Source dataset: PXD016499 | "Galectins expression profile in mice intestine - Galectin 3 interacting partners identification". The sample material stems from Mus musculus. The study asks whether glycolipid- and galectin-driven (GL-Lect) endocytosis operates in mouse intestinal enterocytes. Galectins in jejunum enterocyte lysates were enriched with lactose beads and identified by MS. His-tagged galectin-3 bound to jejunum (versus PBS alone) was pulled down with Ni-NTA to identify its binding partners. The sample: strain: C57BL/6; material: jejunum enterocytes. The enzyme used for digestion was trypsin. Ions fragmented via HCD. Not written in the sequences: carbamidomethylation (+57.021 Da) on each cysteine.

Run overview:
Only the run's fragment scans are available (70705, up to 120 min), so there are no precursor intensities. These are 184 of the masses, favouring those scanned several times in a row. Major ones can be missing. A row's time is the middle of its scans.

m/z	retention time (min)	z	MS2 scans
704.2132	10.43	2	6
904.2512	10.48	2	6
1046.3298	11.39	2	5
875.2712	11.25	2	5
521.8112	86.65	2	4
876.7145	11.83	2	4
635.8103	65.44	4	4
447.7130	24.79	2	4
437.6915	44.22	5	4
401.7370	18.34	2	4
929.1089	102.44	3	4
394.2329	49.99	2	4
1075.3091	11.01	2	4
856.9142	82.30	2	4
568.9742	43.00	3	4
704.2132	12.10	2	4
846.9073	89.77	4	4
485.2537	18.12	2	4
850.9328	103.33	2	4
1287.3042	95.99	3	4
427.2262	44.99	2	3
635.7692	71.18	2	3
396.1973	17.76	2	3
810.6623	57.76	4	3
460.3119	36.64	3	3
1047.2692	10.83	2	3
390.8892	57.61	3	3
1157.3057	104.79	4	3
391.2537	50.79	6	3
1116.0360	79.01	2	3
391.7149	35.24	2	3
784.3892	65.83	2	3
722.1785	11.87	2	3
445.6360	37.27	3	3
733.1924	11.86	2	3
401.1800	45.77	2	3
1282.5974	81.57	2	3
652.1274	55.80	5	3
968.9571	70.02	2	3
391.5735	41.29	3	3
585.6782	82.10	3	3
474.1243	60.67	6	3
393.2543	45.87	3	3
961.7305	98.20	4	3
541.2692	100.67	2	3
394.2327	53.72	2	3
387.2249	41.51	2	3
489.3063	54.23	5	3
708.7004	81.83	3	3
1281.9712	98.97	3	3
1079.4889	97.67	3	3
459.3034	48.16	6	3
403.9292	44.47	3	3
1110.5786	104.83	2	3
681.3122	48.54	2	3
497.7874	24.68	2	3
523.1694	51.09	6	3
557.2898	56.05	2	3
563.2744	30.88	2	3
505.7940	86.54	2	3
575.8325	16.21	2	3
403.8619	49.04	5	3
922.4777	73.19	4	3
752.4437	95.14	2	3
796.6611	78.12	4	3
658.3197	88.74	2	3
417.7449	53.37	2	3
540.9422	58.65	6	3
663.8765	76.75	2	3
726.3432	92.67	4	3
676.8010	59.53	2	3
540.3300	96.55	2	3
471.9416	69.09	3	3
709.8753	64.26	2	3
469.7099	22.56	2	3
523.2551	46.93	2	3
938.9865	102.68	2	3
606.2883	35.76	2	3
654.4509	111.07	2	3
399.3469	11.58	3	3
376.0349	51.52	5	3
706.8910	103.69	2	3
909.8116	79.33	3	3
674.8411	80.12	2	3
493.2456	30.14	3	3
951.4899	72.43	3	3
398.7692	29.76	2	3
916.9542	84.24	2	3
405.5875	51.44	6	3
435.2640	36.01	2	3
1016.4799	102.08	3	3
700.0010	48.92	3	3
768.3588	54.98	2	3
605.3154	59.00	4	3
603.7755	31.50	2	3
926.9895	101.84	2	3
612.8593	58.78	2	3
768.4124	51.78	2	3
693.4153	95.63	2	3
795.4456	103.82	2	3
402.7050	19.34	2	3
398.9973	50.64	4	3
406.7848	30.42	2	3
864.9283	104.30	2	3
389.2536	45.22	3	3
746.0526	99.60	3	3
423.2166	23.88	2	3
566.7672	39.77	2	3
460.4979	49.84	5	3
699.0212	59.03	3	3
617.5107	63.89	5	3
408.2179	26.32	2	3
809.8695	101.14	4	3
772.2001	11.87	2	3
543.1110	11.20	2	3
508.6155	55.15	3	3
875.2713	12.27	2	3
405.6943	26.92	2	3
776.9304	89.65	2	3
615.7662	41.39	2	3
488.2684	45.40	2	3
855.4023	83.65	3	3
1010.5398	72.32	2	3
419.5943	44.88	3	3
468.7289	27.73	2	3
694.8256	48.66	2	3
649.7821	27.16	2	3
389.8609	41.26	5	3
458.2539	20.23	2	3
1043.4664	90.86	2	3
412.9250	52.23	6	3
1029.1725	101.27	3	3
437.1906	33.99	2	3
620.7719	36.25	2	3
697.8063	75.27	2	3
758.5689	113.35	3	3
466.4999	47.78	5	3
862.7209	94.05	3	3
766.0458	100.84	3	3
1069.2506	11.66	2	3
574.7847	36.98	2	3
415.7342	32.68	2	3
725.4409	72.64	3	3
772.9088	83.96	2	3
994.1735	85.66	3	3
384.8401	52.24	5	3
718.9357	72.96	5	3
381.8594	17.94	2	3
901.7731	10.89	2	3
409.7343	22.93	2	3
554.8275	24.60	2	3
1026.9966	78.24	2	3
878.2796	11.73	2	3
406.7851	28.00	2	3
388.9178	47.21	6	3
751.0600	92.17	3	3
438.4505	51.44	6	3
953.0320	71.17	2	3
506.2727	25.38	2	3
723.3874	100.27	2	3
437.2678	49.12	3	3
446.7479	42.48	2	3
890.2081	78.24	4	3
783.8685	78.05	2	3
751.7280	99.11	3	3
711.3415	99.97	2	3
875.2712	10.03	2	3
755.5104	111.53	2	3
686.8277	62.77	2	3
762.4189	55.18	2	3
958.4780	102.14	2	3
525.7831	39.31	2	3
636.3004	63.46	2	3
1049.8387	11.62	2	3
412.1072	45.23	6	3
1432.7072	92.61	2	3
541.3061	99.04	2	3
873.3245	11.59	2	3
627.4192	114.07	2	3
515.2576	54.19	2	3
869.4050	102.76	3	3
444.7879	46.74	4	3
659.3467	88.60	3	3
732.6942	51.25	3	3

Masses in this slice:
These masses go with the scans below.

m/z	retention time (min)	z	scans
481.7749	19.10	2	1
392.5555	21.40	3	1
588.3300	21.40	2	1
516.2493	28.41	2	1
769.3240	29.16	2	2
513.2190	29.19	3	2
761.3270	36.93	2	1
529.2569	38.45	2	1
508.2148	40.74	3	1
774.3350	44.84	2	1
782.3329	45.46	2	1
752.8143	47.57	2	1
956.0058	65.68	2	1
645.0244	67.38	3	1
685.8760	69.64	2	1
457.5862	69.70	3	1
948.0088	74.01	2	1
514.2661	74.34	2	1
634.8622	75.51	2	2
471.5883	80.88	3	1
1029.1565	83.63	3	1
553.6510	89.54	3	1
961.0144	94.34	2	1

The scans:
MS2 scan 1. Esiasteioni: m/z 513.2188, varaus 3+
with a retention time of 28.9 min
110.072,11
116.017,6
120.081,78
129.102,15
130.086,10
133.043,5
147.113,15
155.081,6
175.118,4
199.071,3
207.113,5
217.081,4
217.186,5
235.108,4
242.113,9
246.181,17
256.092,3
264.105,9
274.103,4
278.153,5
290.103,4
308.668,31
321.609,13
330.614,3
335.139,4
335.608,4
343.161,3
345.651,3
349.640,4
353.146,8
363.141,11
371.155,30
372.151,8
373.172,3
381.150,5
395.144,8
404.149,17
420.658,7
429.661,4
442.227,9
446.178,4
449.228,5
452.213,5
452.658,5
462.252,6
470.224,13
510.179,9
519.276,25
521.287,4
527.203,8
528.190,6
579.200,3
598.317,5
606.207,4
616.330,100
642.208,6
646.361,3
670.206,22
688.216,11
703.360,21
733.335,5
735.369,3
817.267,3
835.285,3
Fragment matches:
147.113 → y1 +K
246.181 → y2 +V
462.252 → y4 +SE
519.276 → y5 +G
616.330 → y6 +P
308.668 → y6 2+
703.360 → y7 +S
381.150 → b3 +ENH
528.190 → b4 +M(+15.99)
688.216 → b5 +C
835.285 → b6 +F
129.102 → y1-H2O
130.086 → y1-NH3
598.317 → y6-H2O
363.141 → b3-H2O
510.179 → b4-H2O
670.206 → b5-H2O
335.608 → b5-H2O 2+
817.267 → b6-H2O
452.658 → b7-H2O 2+
155.081 → internal PG
199.071 → internal SE-H2O
207.113 → internal FS-CO
217.081 → internal SE
235.108 → internal FS
242.113 → internal SPG
256.092 → internal GSE-H2O
274.103 → internal GSE
371.155 → internal PGSE
373.172 → internal GSEV
470.224 → internal PGSEV
110.072 → immonium H
120.081 → immonium F
133.043 → immonium C(cam)
Top candidate: ENHM(+15.99)CFSPGSEVK (confidence 0.99)

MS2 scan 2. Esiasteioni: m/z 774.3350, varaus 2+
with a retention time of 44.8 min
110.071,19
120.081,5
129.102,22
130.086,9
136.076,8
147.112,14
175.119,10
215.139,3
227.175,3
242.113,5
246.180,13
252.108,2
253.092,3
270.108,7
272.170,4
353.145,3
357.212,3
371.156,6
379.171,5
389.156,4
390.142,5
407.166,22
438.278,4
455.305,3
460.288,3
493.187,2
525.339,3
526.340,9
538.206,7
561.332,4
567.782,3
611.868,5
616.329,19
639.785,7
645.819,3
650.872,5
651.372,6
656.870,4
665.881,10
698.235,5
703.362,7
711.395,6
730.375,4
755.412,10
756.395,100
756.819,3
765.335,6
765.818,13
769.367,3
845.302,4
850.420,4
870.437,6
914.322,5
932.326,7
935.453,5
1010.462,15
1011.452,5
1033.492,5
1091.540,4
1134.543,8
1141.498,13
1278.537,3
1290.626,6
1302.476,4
Relative to scan 1, this peptide measures about 10.02 Da heavier. The peaks in common include scan 1's y1, y2, y6 and y7. Shifted by that mass: that scan's b4 to 538.206, b5 to 698.235, b6 to 845.302.
Fragment matches:
147.112 → y1 +K
246.180 → y2 +V
616.329 → y6
703.362 → y7 +S
850.420 → y8 +F
1010.462 → y9 +C
1141.498 → y10 +M
1278.537 → y11 +H
639.785 → y11 2+
270.108 → b2 +(+26.02)-EN
407.166 → b3 +H
538.206 → b4 +M
698.235 → b5 +C
845.302 → b6 +F
932.326 → b7 +S
1302.476 → b11
129.102 → y1-H2O
130.086 → y1-NH3
357.212 → y3-H2O
389.156 → b3-H2O
390.142 → b3-NH3
914.322 → b7-H2O
242.113 → a2
379.171 → a3
765.335 → parent-H2O 2+
765.818 → parent-NH3 2+
252.108 → internal NH
371.156 → internal PGSE
110.071 → immonium H
120.081 → immonium F
Top candidate: (+26.02)-ENHMCFSPGSEVK (confidence 0.85) / anything else (confidence 0.15)

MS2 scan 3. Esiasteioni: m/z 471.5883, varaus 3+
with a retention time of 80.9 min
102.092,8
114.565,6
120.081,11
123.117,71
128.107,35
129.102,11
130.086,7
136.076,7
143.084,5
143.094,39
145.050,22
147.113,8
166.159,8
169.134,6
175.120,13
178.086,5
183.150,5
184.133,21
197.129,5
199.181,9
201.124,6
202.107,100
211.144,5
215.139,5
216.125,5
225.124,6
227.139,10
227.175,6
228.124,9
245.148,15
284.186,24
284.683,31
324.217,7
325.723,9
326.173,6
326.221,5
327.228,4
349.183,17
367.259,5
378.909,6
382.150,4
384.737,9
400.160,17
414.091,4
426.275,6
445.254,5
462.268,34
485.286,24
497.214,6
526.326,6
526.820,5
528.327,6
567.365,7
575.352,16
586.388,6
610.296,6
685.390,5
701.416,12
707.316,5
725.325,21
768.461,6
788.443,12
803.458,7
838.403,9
Fragment matches:
175.120 → y1 +R
349.183 → y3 +SS
462.268 → y4 +L
575.352 → y5 +L
803.458 → y7 +DL
400.160 → b3 +(+42.01)-HGY
497.214 → b4 +P
610.296 → b5 +I
725.325 → b6 +D
838.403 → b7 +L
382.150 → b3-H2O
707.316 → b6-H2O
136.076 → immonium Y
Top candidate: (+42.01)-HGYPIDLLLSSR (confidence 0.75) / anything else (confidence 0.25)

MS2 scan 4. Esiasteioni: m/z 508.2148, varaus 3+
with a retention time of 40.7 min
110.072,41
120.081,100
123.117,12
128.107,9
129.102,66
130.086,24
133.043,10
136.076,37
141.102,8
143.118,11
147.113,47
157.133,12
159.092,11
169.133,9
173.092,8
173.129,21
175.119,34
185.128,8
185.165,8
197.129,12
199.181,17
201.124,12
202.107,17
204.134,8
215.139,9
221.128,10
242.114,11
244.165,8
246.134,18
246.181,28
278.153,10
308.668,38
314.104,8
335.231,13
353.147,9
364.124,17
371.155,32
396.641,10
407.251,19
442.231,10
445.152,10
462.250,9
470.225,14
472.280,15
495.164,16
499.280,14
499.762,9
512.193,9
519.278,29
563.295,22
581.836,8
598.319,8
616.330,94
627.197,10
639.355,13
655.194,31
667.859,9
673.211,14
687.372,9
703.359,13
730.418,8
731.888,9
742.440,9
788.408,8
Relative to scan 1, the neutral mass is about 15.01 Da lighter. The peaks in common include that scan's y1, y2, y4, y5, y6, y6 2+ and y7. Shifted by that mass: that scan's b5 to 673.211.
Fragment matches:
147.113 → y1 +K
246.181 → y2 +V
462.250 → y4 +SE
519.278 → y5 +G
616.330 → y6 +P
308.668 → y6 2+
703.359 → y7 +S
673.211 → b5
129.102 → y1-H2O
130.086 → y1-NH3
598.319 → y6-H2O
364.124 → b3-H2O
495.164 → b4-H2O
655.194 → b5-H2O
445.152 → b7-H2O 2+
242.114 → internal SPG
371.155 → internal PGSE
470.225 → internal PGSEV
110.072 → immonium H
120.081 → immonium F
133.043 → immonium C(cam)
Top candidate: EN(+0.98)HMCFSPGSEVK (confidence 0.95)

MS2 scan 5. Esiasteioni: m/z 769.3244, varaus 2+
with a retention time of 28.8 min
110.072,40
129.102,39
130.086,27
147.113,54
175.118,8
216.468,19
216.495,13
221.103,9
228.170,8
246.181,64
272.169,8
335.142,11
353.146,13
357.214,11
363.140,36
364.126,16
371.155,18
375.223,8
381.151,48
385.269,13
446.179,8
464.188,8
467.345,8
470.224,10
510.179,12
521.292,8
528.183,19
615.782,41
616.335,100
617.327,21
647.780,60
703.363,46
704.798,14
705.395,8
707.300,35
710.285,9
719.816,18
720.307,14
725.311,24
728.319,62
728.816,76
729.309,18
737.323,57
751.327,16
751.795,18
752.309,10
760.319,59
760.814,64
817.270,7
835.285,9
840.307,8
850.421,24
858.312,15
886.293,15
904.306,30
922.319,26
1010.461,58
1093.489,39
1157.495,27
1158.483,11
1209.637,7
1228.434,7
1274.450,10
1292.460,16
Same neutral mass as scan 1, in a different charge state and at about the same time. The peaks in common include that scan's b3, b4, b6, y1, y2, y6 and y7.
Fragment matches:
147.113 → y1 +K
246.181 → y2 +V
375.223 → y3 +E
616.335 → y6 +PGS
703.363 → y7 +S
850.421 → y8 +F
1010.461 → y9 +C
1157.495 → y10 +M(+15.99)
647.780 → y11 2+ +H
704.798 → y12 2+ +N
381.151 → b3 +ENH
528.183 → b4 +M(+15.99)
835.285 → b6 +CF
922.319 → b7 +S
1292.460 → b11
129.102 → y1-H2O
130.086 → y1-NH3
228.170 → y2-H2O
357.214 → y3-H2O
1093.489 → y10-CH4SO
615.782 → y11-CH4SO 2+
363.140 → b3-H2O
364.126 → b3-NH3
464.188 → b4-CH4SO
817.270 → b6-H2O
904.306 → b7-H2O
1274.450 → b11-H2O
737.323 → parent-CH4SO 2+
760.319 → parent-H2O 2+
760.814 → parent-NH3 2+
371.155 → internal PGSE
470.224 → internal PGSEV
110.072 → immonium H
Top candidate: ENHM(+15.99)CFSPGSEVK (confidence 0.99)

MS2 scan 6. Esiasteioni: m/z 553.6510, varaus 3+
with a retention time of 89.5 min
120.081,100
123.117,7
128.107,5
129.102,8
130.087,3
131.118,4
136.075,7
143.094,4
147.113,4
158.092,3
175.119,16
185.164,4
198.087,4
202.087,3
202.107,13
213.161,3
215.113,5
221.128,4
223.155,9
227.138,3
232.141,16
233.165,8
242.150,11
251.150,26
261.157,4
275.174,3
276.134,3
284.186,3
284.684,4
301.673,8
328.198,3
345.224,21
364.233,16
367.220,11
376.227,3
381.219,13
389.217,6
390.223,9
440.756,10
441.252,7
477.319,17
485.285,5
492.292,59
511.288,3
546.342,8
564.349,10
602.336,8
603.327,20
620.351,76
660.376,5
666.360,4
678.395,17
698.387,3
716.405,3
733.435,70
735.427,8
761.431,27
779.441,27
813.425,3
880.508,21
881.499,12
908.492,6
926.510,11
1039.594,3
Fragment matches:
175.119 → y1 +R
232.141 → y2 +G
345.224 → y3 +L
492.292 → y4 +F
620.351 → y5 +Q
733.435 → y6 +L
367.220 → y6 2+
880.508 → y7 +F
440.756 → y7 2+
251.150 → b2 +HL
364.233 → b3 +L
477.319 → b4 +L
564.349 → b5 +S
678.395 → b6 +N
779.441 → b7 +T
390.223 → b7 2+
926.510 → b8 +F
1039.594 → b9 +L
158.092 → y1-NH3
215.113 → y2-NH3
328.198 → y3-NH3
603.327 → y5-NH3
716.405 → y6-NH3
546.342 → b5-H2O
660.376 → b6-H2O
381.219 → b7-H2O 2+
908.492 → b8-H2O
223.155 → a2
233.165 → internal FL-CO
242.150 → internal LQ
261.157 → internal FL
276.134 → internal QF
389.217 → internal FLQ
120.081 → immonium F
Top candidate: HLLLSNTFLQFLGR (confidence 0.99)

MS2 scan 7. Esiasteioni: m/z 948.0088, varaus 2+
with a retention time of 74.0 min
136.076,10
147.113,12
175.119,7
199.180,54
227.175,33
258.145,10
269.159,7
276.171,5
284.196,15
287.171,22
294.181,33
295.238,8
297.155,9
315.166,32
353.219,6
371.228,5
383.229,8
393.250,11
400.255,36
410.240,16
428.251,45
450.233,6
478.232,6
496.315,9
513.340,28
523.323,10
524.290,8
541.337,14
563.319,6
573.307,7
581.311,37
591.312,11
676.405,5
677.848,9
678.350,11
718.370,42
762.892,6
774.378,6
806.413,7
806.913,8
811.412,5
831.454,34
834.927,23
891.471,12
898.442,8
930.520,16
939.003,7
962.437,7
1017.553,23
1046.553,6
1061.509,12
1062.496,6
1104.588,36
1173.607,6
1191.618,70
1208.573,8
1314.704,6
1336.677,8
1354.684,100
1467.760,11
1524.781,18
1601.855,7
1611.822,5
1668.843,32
Fragment matches:
147.113 → y1 +K
294.181 → y2 +F
393.250 → y3 +V
524.290 → y4 +M
581.311 → y5 +G
718.370 → y6 +H
831.454 → y7 +L
930.520 → y8 +V
1017.553 → y9 +S
1104.588 → y10 +S
1191.618 → y11 +S
1354.684 → y12 +Y
677.848 → y12 2+
1467.760 → y13 +I
1524.781 → y14 +G
762.892 → y14 2+
1611.822 → y15 +S
806.413 → y15 2+
1668.843 → y16 +G
834.927 → y16 2+
891.471 → y17 2+ +L
227.175 → b2 +IL
284.196 → b3 +G
371.228 → b4 +S
428.251 → b5 +G
541.337 → b6 +I
1314.704 → b13
276.171 → y2-H2O
1173.607 → y11-H2O
1336.677 → y12-H2O
353.219 → b4-H2O
410.240 → b5-H2O
523.323 → b6-H2O
1046.553 → b11-H2O
199.180 → a2
400.255 → a5
513.340 → a6
939.003 → parent-H2O 2+
258.145 → internal LGS
315.166 → internal LGSG
136.076 → immonium Y
678.350 → y12 2+ isotope
806.913 → y15 2+ isotope
Top candidate: ILGSGIYSSSVLHGMVFK (confidence 0.99)

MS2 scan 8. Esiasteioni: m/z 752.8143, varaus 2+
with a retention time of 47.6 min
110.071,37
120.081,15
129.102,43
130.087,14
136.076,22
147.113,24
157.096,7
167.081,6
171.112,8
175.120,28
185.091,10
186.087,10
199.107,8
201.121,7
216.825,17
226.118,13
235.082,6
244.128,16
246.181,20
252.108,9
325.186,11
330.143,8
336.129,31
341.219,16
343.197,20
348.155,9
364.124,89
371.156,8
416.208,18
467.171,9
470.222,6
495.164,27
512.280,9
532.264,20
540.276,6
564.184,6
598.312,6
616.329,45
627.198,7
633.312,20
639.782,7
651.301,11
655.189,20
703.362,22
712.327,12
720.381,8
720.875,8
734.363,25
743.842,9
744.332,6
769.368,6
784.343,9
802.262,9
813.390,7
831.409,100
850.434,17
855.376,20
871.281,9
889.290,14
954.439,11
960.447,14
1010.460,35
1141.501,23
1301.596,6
Against scan 4, this peptide measures about 18.01 Da lighter. Recurring here: scan 4's y1, y2, y6 and y7. Moved by the same mass: that scan's b5 to 655.189.
Fragment matches:
147.113 → y1 +K
246.181 → y2 +V
616.329 → y6
703.362 → y7 +S
850.434 → y8 +F
1010.460 → y9 +C
1141.501 → y10 +M
639.782 → y11 2+ +H
364.124 → b3 +EN(-17.03)H
495.164 → b4 +M
655.189 → b5 +C
802.262 → b6 +F
889.290 → b7 +S
129.102 → y1-H2O
130.087 → y1-NH3
598.312 → y6-H2O
871.281 → b7-H2O
336.129 → a3
467.171 → a4
627.198 → a5
157.096 → internal SP-CO
167.081 → internal SP-H2O
185.091 → internal SP
235.082 → internal N(-17.03)H
371.156 → internal PGSE
470.222 → internal PGSEV
110.071 → immonium H
120.081 → immonium F
Top candidate: EN(-17.03)HMCFSPGSEVK (confidence 0.75) / anything else (confidence 0.25)

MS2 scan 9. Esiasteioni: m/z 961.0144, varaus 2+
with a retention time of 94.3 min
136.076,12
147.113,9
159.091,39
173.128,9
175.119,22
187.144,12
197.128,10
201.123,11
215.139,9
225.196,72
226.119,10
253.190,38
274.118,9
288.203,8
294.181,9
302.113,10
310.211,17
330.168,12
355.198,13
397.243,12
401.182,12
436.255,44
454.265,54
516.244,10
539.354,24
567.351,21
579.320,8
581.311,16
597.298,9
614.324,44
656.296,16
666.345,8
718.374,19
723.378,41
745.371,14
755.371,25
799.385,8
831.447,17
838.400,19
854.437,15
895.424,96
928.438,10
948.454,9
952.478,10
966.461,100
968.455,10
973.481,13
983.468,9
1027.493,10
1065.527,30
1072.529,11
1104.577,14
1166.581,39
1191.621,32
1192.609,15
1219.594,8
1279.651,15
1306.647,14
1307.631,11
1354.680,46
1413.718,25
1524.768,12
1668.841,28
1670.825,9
Compared with scan 7, this peptide measures about 26.01 Da heavier. Recurring here: that scan's y5, y6, y7, y10, y11, y12, y14 and y16. Shifted by that mass: that scan's b2 to 253.190, b3 to 310.211, b4 to 397.243, b5 to 454.265, b6 to 567.351.
Fragment matches:
147.113 → y1 +K
294.181 → y2 +F
581.311 → y5 +GMV
718.374 → y6 +H
831.447 → y7 +L
1104.577 → y10 +SSV
1191.621 → y11 +S
1354.680 → y12 +Y
1524.768 → y14 +GI
1668.841 → y16 +GS
253.190 → b2 +(+26.02)-IL
310.211 → b3 +G
397.243 → b4 +S
454.265 → b5 +G
567.351 → b6 +I
436.255 → b5-H2O
973.481 → b10-H2O
225.196 → a2
539.354 → a6
136.076 → immonium Y
Top candidate: (+26.02)-ILGSGIYSSSVLHGMVFK (confidence 0.90)

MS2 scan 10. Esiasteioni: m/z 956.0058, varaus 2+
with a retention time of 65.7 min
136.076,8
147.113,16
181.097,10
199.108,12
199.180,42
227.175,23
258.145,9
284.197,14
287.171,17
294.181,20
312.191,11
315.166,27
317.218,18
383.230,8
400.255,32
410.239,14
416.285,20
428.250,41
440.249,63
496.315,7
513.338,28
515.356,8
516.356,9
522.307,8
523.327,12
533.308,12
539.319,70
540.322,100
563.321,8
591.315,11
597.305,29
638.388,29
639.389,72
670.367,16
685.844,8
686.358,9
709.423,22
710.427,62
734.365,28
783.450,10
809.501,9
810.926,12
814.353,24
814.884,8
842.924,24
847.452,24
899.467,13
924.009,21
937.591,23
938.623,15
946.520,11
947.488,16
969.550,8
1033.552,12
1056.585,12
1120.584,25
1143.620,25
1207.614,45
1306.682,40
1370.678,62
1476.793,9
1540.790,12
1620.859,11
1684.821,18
Relative to scan 7, the neutral mass is about 15.99 Da heavier. Recurring here: scan 7's b2, b3, b5, y1 and y2. Shifted by that mass: scan 7's y5 to 597.305, y6 to 734.365, y7 to 847.452, y8 to 946.520, y9 to 1033.552.
Fragment matches:
147.113 → y1 +K
294.181 → y2 +F
597.305 → y5 +GM(+15.99)V
734.365 → y6 +H
847.452 → y7 +L
946.520 → y8 +V
1033.552 → y9 +S
1120.584 → y10 +S
1207.614 → y11 +S
1370.678 → y12 +Y
685.844 → y12 2+
1540.790 → y14 +GI
1684.821 → y16 +GS
842.924 → y16 2+
899.467 → y17 2+ +L
227.175 → b2 +IL
284.197 → b3 +G
428.250 → b5 +SG
686.358 → b14 2+
533.308 → y5-CH4SO
670.367 → y6-CH4SO
783.450 → y7-CH4SO
969.550 → y9-CH4SO
1056.585 → y10-CH4SO
1143.620 → y11-CH4SO
1306.682 → y12-CH4SO
1476.793 → y14-CH4SO
810.926 → y16-CH4SO 2+
410.239 → b5-H2O
523.327 → b6-H2O
199.180 → a2
400.255 → a5
924.009 → parent-CH4SO 2+
947.488 → parent-NH3 2+
258.145 → internal LGS
315.166 → internal LGSG
136.076 → immonium Y
Top candidate: ILGSGIYSSSVLHGM(+15.99)VFK (confidence 0.99)

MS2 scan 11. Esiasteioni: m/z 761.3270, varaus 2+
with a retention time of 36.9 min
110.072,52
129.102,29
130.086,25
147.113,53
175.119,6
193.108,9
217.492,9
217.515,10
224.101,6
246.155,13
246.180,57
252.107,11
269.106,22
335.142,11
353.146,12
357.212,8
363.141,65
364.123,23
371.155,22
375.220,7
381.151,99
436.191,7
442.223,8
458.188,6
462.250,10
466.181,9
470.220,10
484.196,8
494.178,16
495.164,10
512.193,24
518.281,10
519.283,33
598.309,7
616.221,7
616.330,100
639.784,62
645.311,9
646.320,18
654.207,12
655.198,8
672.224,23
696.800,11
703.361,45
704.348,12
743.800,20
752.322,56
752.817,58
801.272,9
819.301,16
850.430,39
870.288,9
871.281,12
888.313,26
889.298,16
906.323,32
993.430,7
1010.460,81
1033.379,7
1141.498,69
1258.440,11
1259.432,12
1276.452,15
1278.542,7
Relative to scan 4, the neutral mass is about 0.98 Da lighter. The peaks in common include scan 4's y1, y2, y4, y5, y6 and y7. Moved by the same mass: scan 4's b5 to 672.224.
Fragment matches:
147.113 → y1 +K
246.180 → y2 +V
375.220 → y3 +E
462.250 → y4 +S
519.283 → y5 +G
616.330 → y6 +P
703.361 → y7 +S
850.430 → y8 +F
1010.460 → y9 +C
1141.498 → y10 +M
1278.542 → y11 +H
639.784 → y11 2+
696.800 → y12 2+ +N
381.151 → b3 +ENH
512.193 → b4 +M
672.224 → b5 +C
819.301 → b6 +F
906.323 → b7 +S
1276.452 → b11
129.102 → y1-H2O
130.086 → y1-NH3
357.212 → y3-H2O
598.309 → y6-H2O
993.430 → y9-NH3
363.141 → b3-H2O
364.123 → b3-NH3
494.178 → b4-H2O
495.164 → b4-NH3
654.207 → b5-H2O
655.198 → b5-NH3
801.272 → b6-H2O
888.313 → b7-H2O
889.298 → b7-NH3
1258.440 → b11-H2O
1259.432 → b11-NH3
484.196 → a4
752.322 → parent-H2O 2+
752.817 → parent-NH3 2+
252.107 → internal NH
269.106 → internal HM
371.155 → internal PGSE
470.220 → internal PGSEV
110.072 → immonium H
Top candidate: ENHMCFSPGSEVK (confidence 0.99)

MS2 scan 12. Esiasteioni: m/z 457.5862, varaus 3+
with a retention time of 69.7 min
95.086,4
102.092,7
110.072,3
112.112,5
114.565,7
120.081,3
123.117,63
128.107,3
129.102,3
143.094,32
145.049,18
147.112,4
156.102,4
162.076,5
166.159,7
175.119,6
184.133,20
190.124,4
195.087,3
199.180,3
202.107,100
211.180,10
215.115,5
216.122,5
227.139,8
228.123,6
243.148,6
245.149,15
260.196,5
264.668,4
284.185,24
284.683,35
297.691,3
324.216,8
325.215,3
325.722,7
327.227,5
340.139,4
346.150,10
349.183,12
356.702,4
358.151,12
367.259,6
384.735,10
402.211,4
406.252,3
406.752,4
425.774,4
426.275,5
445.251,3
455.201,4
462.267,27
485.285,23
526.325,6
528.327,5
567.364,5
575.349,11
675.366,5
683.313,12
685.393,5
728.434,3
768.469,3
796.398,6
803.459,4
Fragment matches:
175.119 → y1 +R
349.183 → y3 +SS
462.267 → y4 +L
575.349 → y5 +L
803.459 → y7 +DL
195.087 → b2 +HG
358.151 → b3 +Y
455.201 → b4 +P
683.313 → b6 +ID
796.398 → b7 +L
340.139 → b3-H2O
110.072 → immonium H
Top candidate: HGYPIDLLLSSR (confidence 0.99)

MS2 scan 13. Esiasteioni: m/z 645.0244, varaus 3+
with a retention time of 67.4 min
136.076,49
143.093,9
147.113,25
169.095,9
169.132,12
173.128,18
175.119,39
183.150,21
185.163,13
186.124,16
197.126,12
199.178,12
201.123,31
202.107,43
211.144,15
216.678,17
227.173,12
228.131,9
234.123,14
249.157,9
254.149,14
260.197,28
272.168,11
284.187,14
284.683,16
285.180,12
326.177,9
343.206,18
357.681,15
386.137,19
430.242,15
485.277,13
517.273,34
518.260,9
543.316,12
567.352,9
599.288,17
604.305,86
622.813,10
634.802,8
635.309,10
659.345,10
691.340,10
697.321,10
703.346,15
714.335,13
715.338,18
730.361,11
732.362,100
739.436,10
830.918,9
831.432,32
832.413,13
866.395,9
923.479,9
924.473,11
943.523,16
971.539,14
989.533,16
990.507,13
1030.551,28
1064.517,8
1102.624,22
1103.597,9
Fragment matches:
175.119 → y1 +R
343.206 → y3 +PA
430.242 → y4 +S
517.273 → y5 +S
604.305 → y6 +S
732.362 → y7 +Q
831.432 → y8 +V
186.124 → b2 +GK
272.168 → b5 2+ +PIF
989.533 → b9
1102.624 → b10 +L
715.338 → y7-NH3
357.681 → y7-H2O 2+
169.095 → b2-NH3
971.539 → b9-H2O
169.132 → internal PV-CO
173.128 → internal SL-CO
183.150 → internal PI-CO
197.126 → internal PV
201.123 → internal SL
211.144 → internal PI
136.076 → immonium Y
Top candidate: GKPIFPVYSLVQSSSPAR (confidence 0.99)

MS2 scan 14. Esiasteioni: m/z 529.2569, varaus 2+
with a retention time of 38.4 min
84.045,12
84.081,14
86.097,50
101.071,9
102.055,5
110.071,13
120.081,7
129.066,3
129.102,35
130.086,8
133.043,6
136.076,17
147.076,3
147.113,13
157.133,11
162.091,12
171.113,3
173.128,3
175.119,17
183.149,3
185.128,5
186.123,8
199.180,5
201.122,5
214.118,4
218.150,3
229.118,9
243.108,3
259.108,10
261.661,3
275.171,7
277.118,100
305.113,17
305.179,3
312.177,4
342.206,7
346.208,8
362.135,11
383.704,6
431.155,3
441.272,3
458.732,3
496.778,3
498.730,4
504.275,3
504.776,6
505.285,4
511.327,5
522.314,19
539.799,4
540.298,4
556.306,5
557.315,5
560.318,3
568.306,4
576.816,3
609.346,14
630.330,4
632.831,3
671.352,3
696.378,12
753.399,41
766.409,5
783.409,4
Fragment matches:
175.119 → y1 +R
312.177 → y2 +H
522.314 → y4 +PL
261.661 → y4 2+
609.346 → y5 +S
305.179 → y5 2+
696.378 → y6 +S
753.399 → y7 +G
458.732 → y8 2+ +Y
305.113 → b2 +(+26.02)-DY
362.135 → b3 +G
505.285 → y4-NH3
431.155 → b4-H2O
277.118 → a2
86.097 → immonium L/I
110.071 → immonium H
136.076 → immonium Y
Top candidate: (+26.02)-DYGSSPLHR (confidence 0.85) / anything else (confidence 0.15)

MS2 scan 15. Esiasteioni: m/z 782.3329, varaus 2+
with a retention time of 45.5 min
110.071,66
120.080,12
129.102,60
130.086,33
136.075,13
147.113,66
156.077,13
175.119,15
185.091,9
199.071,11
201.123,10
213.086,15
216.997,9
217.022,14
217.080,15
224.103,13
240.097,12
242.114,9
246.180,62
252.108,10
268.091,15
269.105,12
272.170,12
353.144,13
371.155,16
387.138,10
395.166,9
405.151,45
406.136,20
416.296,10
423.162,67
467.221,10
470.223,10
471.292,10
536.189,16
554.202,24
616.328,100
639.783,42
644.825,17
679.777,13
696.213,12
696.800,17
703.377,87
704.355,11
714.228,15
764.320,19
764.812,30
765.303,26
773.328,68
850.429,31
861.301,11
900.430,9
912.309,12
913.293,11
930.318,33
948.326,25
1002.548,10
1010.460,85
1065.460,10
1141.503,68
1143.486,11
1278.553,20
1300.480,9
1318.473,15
Compared with scan 11, this peptide measures about 42.01 Da heavier. The peaks in common include scan 11's y2, y6, y8, y9, y10, y11, y11 2+ and y12 2+. Shifted by that mass: that scan's b3 to 423.162, b4 to 554.202, b5 to 714.228, b6 to 861.301, b7 to 948.326.
Fragment matches:
147.113 → y1 +K
246.180 → y2 +V
616.328 → y6
850.429 → y8 +FS
1010.460 → y9 +C
1141.503 → y10 +M
1278.553 → y11 +H
639.783 → y11 2+
696.800 → y12 2+ +N
423.162 → b3 +(+42.01)-ENH
554.202 → b4 +M
714.228 → b5 +C
861.301 → b6 +F
948.326 → b7 +S
1318.473 → b11
129.102 → y1-H2O
130.086 → y1-NH3
268.091 → b2-H2O
405.151 → b3-H2O
406.136 → b3-NH3
536.189 → b4-H2O
930.318 → b7-H2O
1300.480 → b11-H2O
395.166 → a3
773.328 → parent-H2O 2+
185.091 → internal SP
199.071 → internal SE-H2O
217.080 → internal SE
224.103 → internal SPG-H2O
242.114 → internal SPG
252.108 → internal NH
269.105 → internal HM
371.155 → internal PGSE
470.223 → internal PGSEV
110.071 → immonium H
120.080 → immonium F
Top candidate: (+42.01)-ENHMCFSPGSEVK (confidence 0.80) / anything else (confidence 0.20)

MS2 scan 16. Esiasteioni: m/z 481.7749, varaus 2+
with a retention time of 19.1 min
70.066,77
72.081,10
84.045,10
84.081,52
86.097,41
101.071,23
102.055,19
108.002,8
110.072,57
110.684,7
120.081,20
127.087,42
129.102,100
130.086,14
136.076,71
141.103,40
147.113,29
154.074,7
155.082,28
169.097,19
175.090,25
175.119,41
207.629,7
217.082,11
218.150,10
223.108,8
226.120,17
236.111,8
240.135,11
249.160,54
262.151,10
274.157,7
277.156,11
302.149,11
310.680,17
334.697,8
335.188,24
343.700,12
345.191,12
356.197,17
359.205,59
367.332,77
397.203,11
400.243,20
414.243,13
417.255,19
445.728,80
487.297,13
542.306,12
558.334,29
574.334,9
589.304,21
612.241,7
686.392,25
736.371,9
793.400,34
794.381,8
Fragment matches:
175.119 → y1 +R
262.151 → y2 +S
359.205 → y3 +P
487.297 → y4 +K
558.334 → y5 +A
686.392 → y6 +Q
343.700 → y6 2+
400.243 → y7 2+ +I
277.156 → b2 +YI
334.697 → y6-H2O 2+
335.188 → y6-NH3 2+
249.160 → a2
70.066 → immonium P
84.045 → immonium Q-NH3
84.081 → immonium K-NH3
86.097 → immonium L/I
101.071 → immonium Q
136.076 → immonium Y
Top candidate: YIQAKPSR (confidence 0.99)

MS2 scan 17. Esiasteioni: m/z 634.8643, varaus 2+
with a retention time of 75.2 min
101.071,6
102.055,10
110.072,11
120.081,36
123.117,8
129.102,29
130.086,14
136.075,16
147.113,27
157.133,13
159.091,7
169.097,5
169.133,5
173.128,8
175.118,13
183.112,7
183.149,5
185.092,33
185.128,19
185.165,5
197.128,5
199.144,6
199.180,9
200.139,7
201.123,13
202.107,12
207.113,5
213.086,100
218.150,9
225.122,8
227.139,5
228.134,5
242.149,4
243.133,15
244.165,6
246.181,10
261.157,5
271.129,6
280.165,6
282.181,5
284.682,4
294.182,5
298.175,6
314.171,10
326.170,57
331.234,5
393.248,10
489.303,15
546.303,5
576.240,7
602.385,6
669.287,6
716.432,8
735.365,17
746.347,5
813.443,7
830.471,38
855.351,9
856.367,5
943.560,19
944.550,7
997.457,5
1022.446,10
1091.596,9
Fragment matches:
147.113 → y1 +K
218.150 → y2 +A
331.234 → y3 +I
489.303 → y5 +GT
602.385 → y6 +L
716.432 → y7 +N
830.471 → y8 +N
943.560 → y9 +I
213.086 → b2 +(+26.02)-AD
326.170 → b3 +L
129.102 → y1-H2O
130.086 → y1-NH3
200.139 → y2-H2O
201.123 → y2-NH3
813.443 → y8-NH3
185.092 → a2
298.175 → a3
157.133 → internal IA-CO
185.128 → internal IA
228.134 → internal IN
Top candidate: (+26.02)-ADLINNLGTIAK (confidence 0.90)

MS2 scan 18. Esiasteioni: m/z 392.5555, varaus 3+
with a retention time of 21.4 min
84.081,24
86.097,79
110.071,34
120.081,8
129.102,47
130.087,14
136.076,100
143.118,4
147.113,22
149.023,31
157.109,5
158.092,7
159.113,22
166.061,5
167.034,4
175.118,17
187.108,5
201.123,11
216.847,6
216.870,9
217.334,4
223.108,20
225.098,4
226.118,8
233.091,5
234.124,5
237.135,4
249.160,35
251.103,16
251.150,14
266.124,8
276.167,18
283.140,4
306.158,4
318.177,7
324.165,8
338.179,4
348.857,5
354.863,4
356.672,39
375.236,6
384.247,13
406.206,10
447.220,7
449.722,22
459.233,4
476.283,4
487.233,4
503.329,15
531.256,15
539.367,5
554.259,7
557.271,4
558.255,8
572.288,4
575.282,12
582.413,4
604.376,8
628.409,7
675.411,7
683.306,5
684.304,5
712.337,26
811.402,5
Fragment matches:
147.113 → y1 +K
503.329 → y4 +SIR
604.376 → y5 +T
675.411 → y6 +A
354.863 → y9 3+ +HSY
251.150 → b2 +LH
338.179 → b3 +S
572.288 → b5 +YA
129.102 → y1-H2O
130.087 → y1-NH3
84.081 → immonium K-NH3
86.097 → immonium L/I
110.071 → immonium H
136.076 → immonium Y
Top candidate: LHSYATSIRK (confidence 0.99)
Probable co-eluting peptide: LYSVHQEGNK [z=3] - y3 318.177, y4 447.220, y5 575.282, y6 712.337, y7 811.402

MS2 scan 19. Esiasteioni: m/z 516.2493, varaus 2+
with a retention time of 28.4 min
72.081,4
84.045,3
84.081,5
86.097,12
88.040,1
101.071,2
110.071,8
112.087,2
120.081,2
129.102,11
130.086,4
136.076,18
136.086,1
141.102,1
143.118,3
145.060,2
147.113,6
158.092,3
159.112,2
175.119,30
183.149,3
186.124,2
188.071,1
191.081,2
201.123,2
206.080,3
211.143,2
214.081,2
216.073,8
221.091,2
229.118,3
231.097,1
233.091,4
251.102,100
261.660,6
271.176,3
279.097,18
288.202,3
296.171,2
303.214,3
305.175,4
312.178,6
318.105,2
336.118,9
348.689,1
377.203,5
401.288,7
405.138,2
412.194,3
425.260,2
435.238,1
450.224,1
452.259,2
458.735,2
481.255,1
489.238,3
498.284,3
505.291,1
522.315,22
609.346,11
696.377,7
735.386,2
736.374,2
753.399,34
Against scan 14, this peptide measures about 26.02 Da lighter. Recurring here: that scan's y2, y4, y4 2+, y5, y5 2+, y6, y7 and y8 2+. Shifted by that mass: that scan's b2 to 279.097, b3 to 336.118.
Fragment matches:
175.119 → y1 +R
312.178 → y2 +H
425.260 → y3 +L
522.315 → y4 +P
261.660 → y4 2+
609.346 → y5 +S
305.175 → y5 2+
696.377 → y6 +S
348.689 → y6 2+
753.399 → y7 +G
377.203 → y7 2+
458.735 → y8 2+ +Y
279.097 → b2 +DY
336.118 → b3 +G
158.092 → y1-NH3
505.291 → y4-NH3
296.171 → y5-H2O 2+
735.386 → y7-H2O
736.374 → y7-NH3
450.224 → y8-NH3 2+
318.105 → b3-H2O
405.138 → b4-H2O
88.040 → a1
251.102 → a2
145.060 → internal GS
183.149 → internal PL-CO
211.143 → internal PL
221.091 → internal YG
86.097 → immonium L/I
110.071 → immonium H
112.087 → immonium R-NH3
136.076 → immonium Y
Top candidate: DYGSSPLHR (confidence 0.99)

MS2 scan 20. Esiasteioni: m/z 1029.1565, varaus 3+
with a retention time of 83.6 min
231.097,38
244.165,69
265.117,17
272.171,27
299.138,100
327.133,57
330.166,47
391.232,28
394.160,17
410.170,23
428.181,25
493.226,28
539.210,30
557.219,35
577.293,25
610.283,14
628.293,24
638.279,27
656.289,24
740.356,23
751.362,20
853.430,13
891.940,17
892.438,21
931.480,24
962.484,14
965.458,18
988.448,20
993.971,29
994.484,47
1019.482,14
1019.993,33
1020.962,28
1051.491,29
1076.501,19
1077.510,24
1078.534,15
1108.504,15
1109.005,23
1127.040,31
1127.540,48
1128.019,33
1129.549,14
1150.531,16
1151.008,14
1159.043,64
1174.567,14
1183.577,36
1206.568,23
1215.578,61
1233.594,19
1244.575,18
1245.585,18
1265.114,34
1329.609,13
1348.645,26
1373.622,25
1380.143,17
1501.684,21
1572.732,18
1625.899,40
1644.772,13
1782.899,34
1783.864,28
Fragment matches:
244.165 → y2 +PK
391.232 → y3 +F
577.293 → y5 +GE
740.356 → y6 +Y
853.430 → y7 +L
1129.549 → y9 +EF
1244.575 → y10 +D
1373.622 → y11 +E
1501.684 → y12 +K
751.362 → y12 2+
1572.732 → y13 +A
1782.899 → y15 +PL
891.940 → y15 2+
965.458 → y16 2+ +M(+15.99)
993.971 → y17 2+ +G
1051.491 → y18 2+ +N(+0.98)
1108.504 → y19 2+ +N
1159.043 → y20 2+ +T
1215.578 → y21 2+ +I
1265.114 → y22 2+ +V
1329.609 → y23 2+ +E
1380.143 → y24 2+ +T
327.133 → b2 +YY
428.181 → b3 +T
557.219 → b4 +E
656.289 → b5 +V
1019.482 → y18-CH4SO 2+
1127.040 → y20-CH4SO 2+
1150.531 → y20-NH3 2+
1183.577 → y21-CH4SO 2+
1206.568 → y21-H2O 2+
410.170 → b3-H2O
539.210 → b4-H2O
638.279 → b5-H2O
299.138 → a2
628.293 → a5
231.097 → internal TE
265.117 → internal YT
330.166 → internal TEV
394.160 → internal YTE
493.226 → internal YTEV
892.438 → y15 2+ isotope
1109.005 → y19 2+ isotope
1127.540 → y20-CH4SO 2+ isotope
1245.585 → y10 isotope
Top candidate: YYTEVITNN(+0.98)GM(+15.99)PLAKEDEFLYGEFPK (confidence 0.95)

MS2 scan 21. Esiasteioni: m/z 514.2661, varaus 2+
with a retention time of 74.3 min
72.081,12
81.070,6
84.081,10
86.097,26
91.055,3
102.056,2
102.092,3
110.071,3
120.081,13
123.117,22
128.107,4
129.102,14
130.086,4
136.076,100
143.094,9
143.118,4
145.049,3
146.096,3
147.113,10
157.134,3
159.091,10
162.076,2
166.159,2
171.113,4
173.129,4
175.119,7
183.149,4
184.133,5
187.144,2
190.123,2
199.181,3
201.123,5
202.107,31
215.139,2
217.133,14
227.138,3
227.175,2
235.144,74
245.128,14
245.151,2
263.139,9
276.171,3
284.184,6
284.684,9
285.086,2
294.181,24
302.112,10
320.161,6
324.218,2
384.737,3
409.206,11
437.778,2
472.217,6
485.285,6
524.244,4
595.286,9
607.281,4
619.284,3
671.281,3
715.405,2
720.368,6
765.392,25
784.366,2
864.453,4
Fragment matches:
147.113 → y1 +K
294.181 → y2 +F
409.206 → y3 +D
595.286 → y4 +W
765.392 → y6 +GL
864.453 → y7 +V
263.139 → b2 +YV
320.161 → b3 +G
129.102 → y1-H2O
130.086 → y1-NH3
276.171 → y2-H2O
245.128 → b2-H2O
235.144 → a2
143.118 → internal GL-CO
171.113 → internal GL
302.112 → internal WD
472.217 → internal GLWD
72.081 → immonium V
84.081 → immonium K-NH3
86.097 → immonium L/I
120.081 → immonium F
136.076 → immonium Y
159.091 → immonium W
Top candidate: YVGLWDFK (confidence 0.99)

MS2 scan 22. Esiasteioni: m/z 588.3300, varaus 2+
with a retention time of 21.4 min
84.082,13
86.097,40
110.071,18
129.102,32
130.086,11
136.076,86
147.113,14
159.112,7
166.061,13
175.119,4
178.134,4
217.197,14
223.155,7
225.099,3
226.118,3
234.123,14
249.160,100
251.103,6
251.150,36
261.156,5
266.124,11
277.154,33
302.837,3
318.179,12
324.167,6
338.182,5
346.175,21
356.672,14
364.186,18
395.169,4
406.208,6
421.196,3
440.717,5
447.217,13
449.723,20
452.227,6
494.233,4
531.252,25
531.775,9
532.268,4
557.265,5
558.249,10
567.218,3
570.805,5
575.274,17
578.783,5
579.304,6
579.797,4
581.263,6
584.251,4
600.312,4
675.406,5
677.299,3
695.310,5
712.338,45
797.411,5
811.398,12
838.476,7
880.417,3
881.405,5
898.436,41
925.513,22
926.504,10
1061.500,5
The same neutral mass as scan 18, in a different charge state and at about the same time. Recurring here: that scan's b2, b3 and y1.
Fragment matches:
147.113 → y1 +K
838.476 → y7
925.513 → y8 +S
251.150 → b2 +LH
338.182 → b3 +S
129.102 → y1-H2O
130.086 → y1-NH3
223.155 → a2
84.082 → immonium K-NH3
86.097 → immonium L/I
110.071 → immonium H
136.076 → immonium Y
Top candidate: LHSYATSIRK (confidence 0.90)
Probable co-eluting peptide: LYSVHQEGNK [z=2] - y2 261.156, b2 277.154, y3 318.179, b3 364.186, y4 447.217, y5 575.274, b5 600.312, y6 712.338, y8 898.436, y9 1061.500

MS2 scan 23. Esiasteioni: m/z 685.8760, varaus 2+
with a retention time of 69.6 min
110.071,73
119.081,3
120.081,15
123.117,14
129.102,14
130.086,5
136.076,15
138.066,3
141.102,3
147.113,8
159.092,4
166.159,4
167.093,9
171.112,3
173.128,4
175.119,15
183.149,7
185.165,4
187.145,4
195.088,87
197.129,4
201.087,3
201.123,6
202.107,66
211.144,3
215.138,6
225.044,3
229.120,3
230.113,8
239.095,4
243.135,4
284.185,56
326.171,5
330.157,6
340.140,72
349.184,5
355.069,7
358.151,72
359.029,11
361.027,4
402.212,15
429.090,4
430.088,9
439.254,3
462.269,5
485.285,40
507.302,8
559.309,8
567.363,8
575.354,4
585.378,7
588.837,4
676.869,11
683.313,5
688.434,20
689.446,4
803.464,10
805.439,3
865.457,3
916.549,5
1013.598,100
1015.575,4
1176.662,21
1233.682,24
Same neutral mass as scan 12, at another charge and at about the same time. Recurring here: that scan's b2, b3, b6, y1, y3, y4, y5 and y7.
Fragment matches:
175.119 → y1 +R
349.184 → y3 +SS
462.269 → y4 +L
575.354 → y5 +L
688.434 → y6 +L
803.464 → y7 +D
916.549 → y8 +I
1013.598 → y9 +P
507.302 → y9 2+
1176.662 → y10 +Y
588.837 → y10 2+
1233.682 → y11 +G
195.088 → b2 +HG
358.151 → b3 +Y
683.313 → b6 +PID
340.140 → b3-H2O
167.093 → a2
330.157 → a3
676.869 → parent-H2O 2+
173.128 → internal LS-CO
183.149 → internal PI-CO
201.123 → internal LS
211.144 → internal PI
229.120 → internal ID
326.171 → internal PID
439.254 → internal PIDL
110.071 → immonium H
136.076 → immonium Y
Top candidate: HGYPIDLLLSSR (confidence 0.99)

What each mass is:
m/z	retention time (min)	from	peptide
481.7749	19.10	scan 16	YIQAKPSR
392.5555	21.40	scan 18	LHSYATSIRK
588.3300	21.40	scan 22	LHSYATSIRK
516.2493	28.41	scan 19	DYGSSPLHR
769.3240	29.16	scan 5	ENHM(+15.99)CFSPGSEVK
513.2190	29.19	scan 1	ENHM(+15.99)CFSPGSEVK
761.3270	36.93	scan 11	ENHMCFSPGSEVK
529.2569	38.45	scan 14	(+26.02)-DYGSSPLHR
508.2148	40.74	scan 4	EN(+0.98)HMCFSPGSEVK
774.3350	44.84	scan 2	(+26.02)-ENHMCFSPGSEVK
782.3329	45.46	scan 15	(+42.01)-ENHMCFSPGSEVK (uncertain)
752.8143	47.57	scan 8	EN(-17.03)HMCFSPGSEVK (uncertain)
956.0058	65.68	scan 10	ILGSGIYSSSVLHGM(+15.99)VFK
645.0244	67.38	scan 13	GKPIFPVYSLVQSSSPAR
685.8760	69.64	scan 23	HGYPIDLLLSSR
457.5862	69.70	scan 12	HGYPIDLLLSSR
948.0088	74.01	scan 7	ILGSGIYSSSVLHGMVFK
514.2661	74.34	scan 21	YVGLWDFK
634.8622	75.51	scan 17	(+26.02)-ADLINNLGTIAK
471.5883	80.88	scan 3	(+42.01)-HGYPIDLLLSSR (uncertain)
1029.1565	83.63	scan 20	YYTEVITNN(+0.98)GM(+15.99)PLAKEDEFLYGEFPK
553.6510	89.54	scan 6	HLLLSNTFLQFLGR
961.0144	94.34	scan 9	(+26.02)-ILGSGIYSSSVLHGMVFK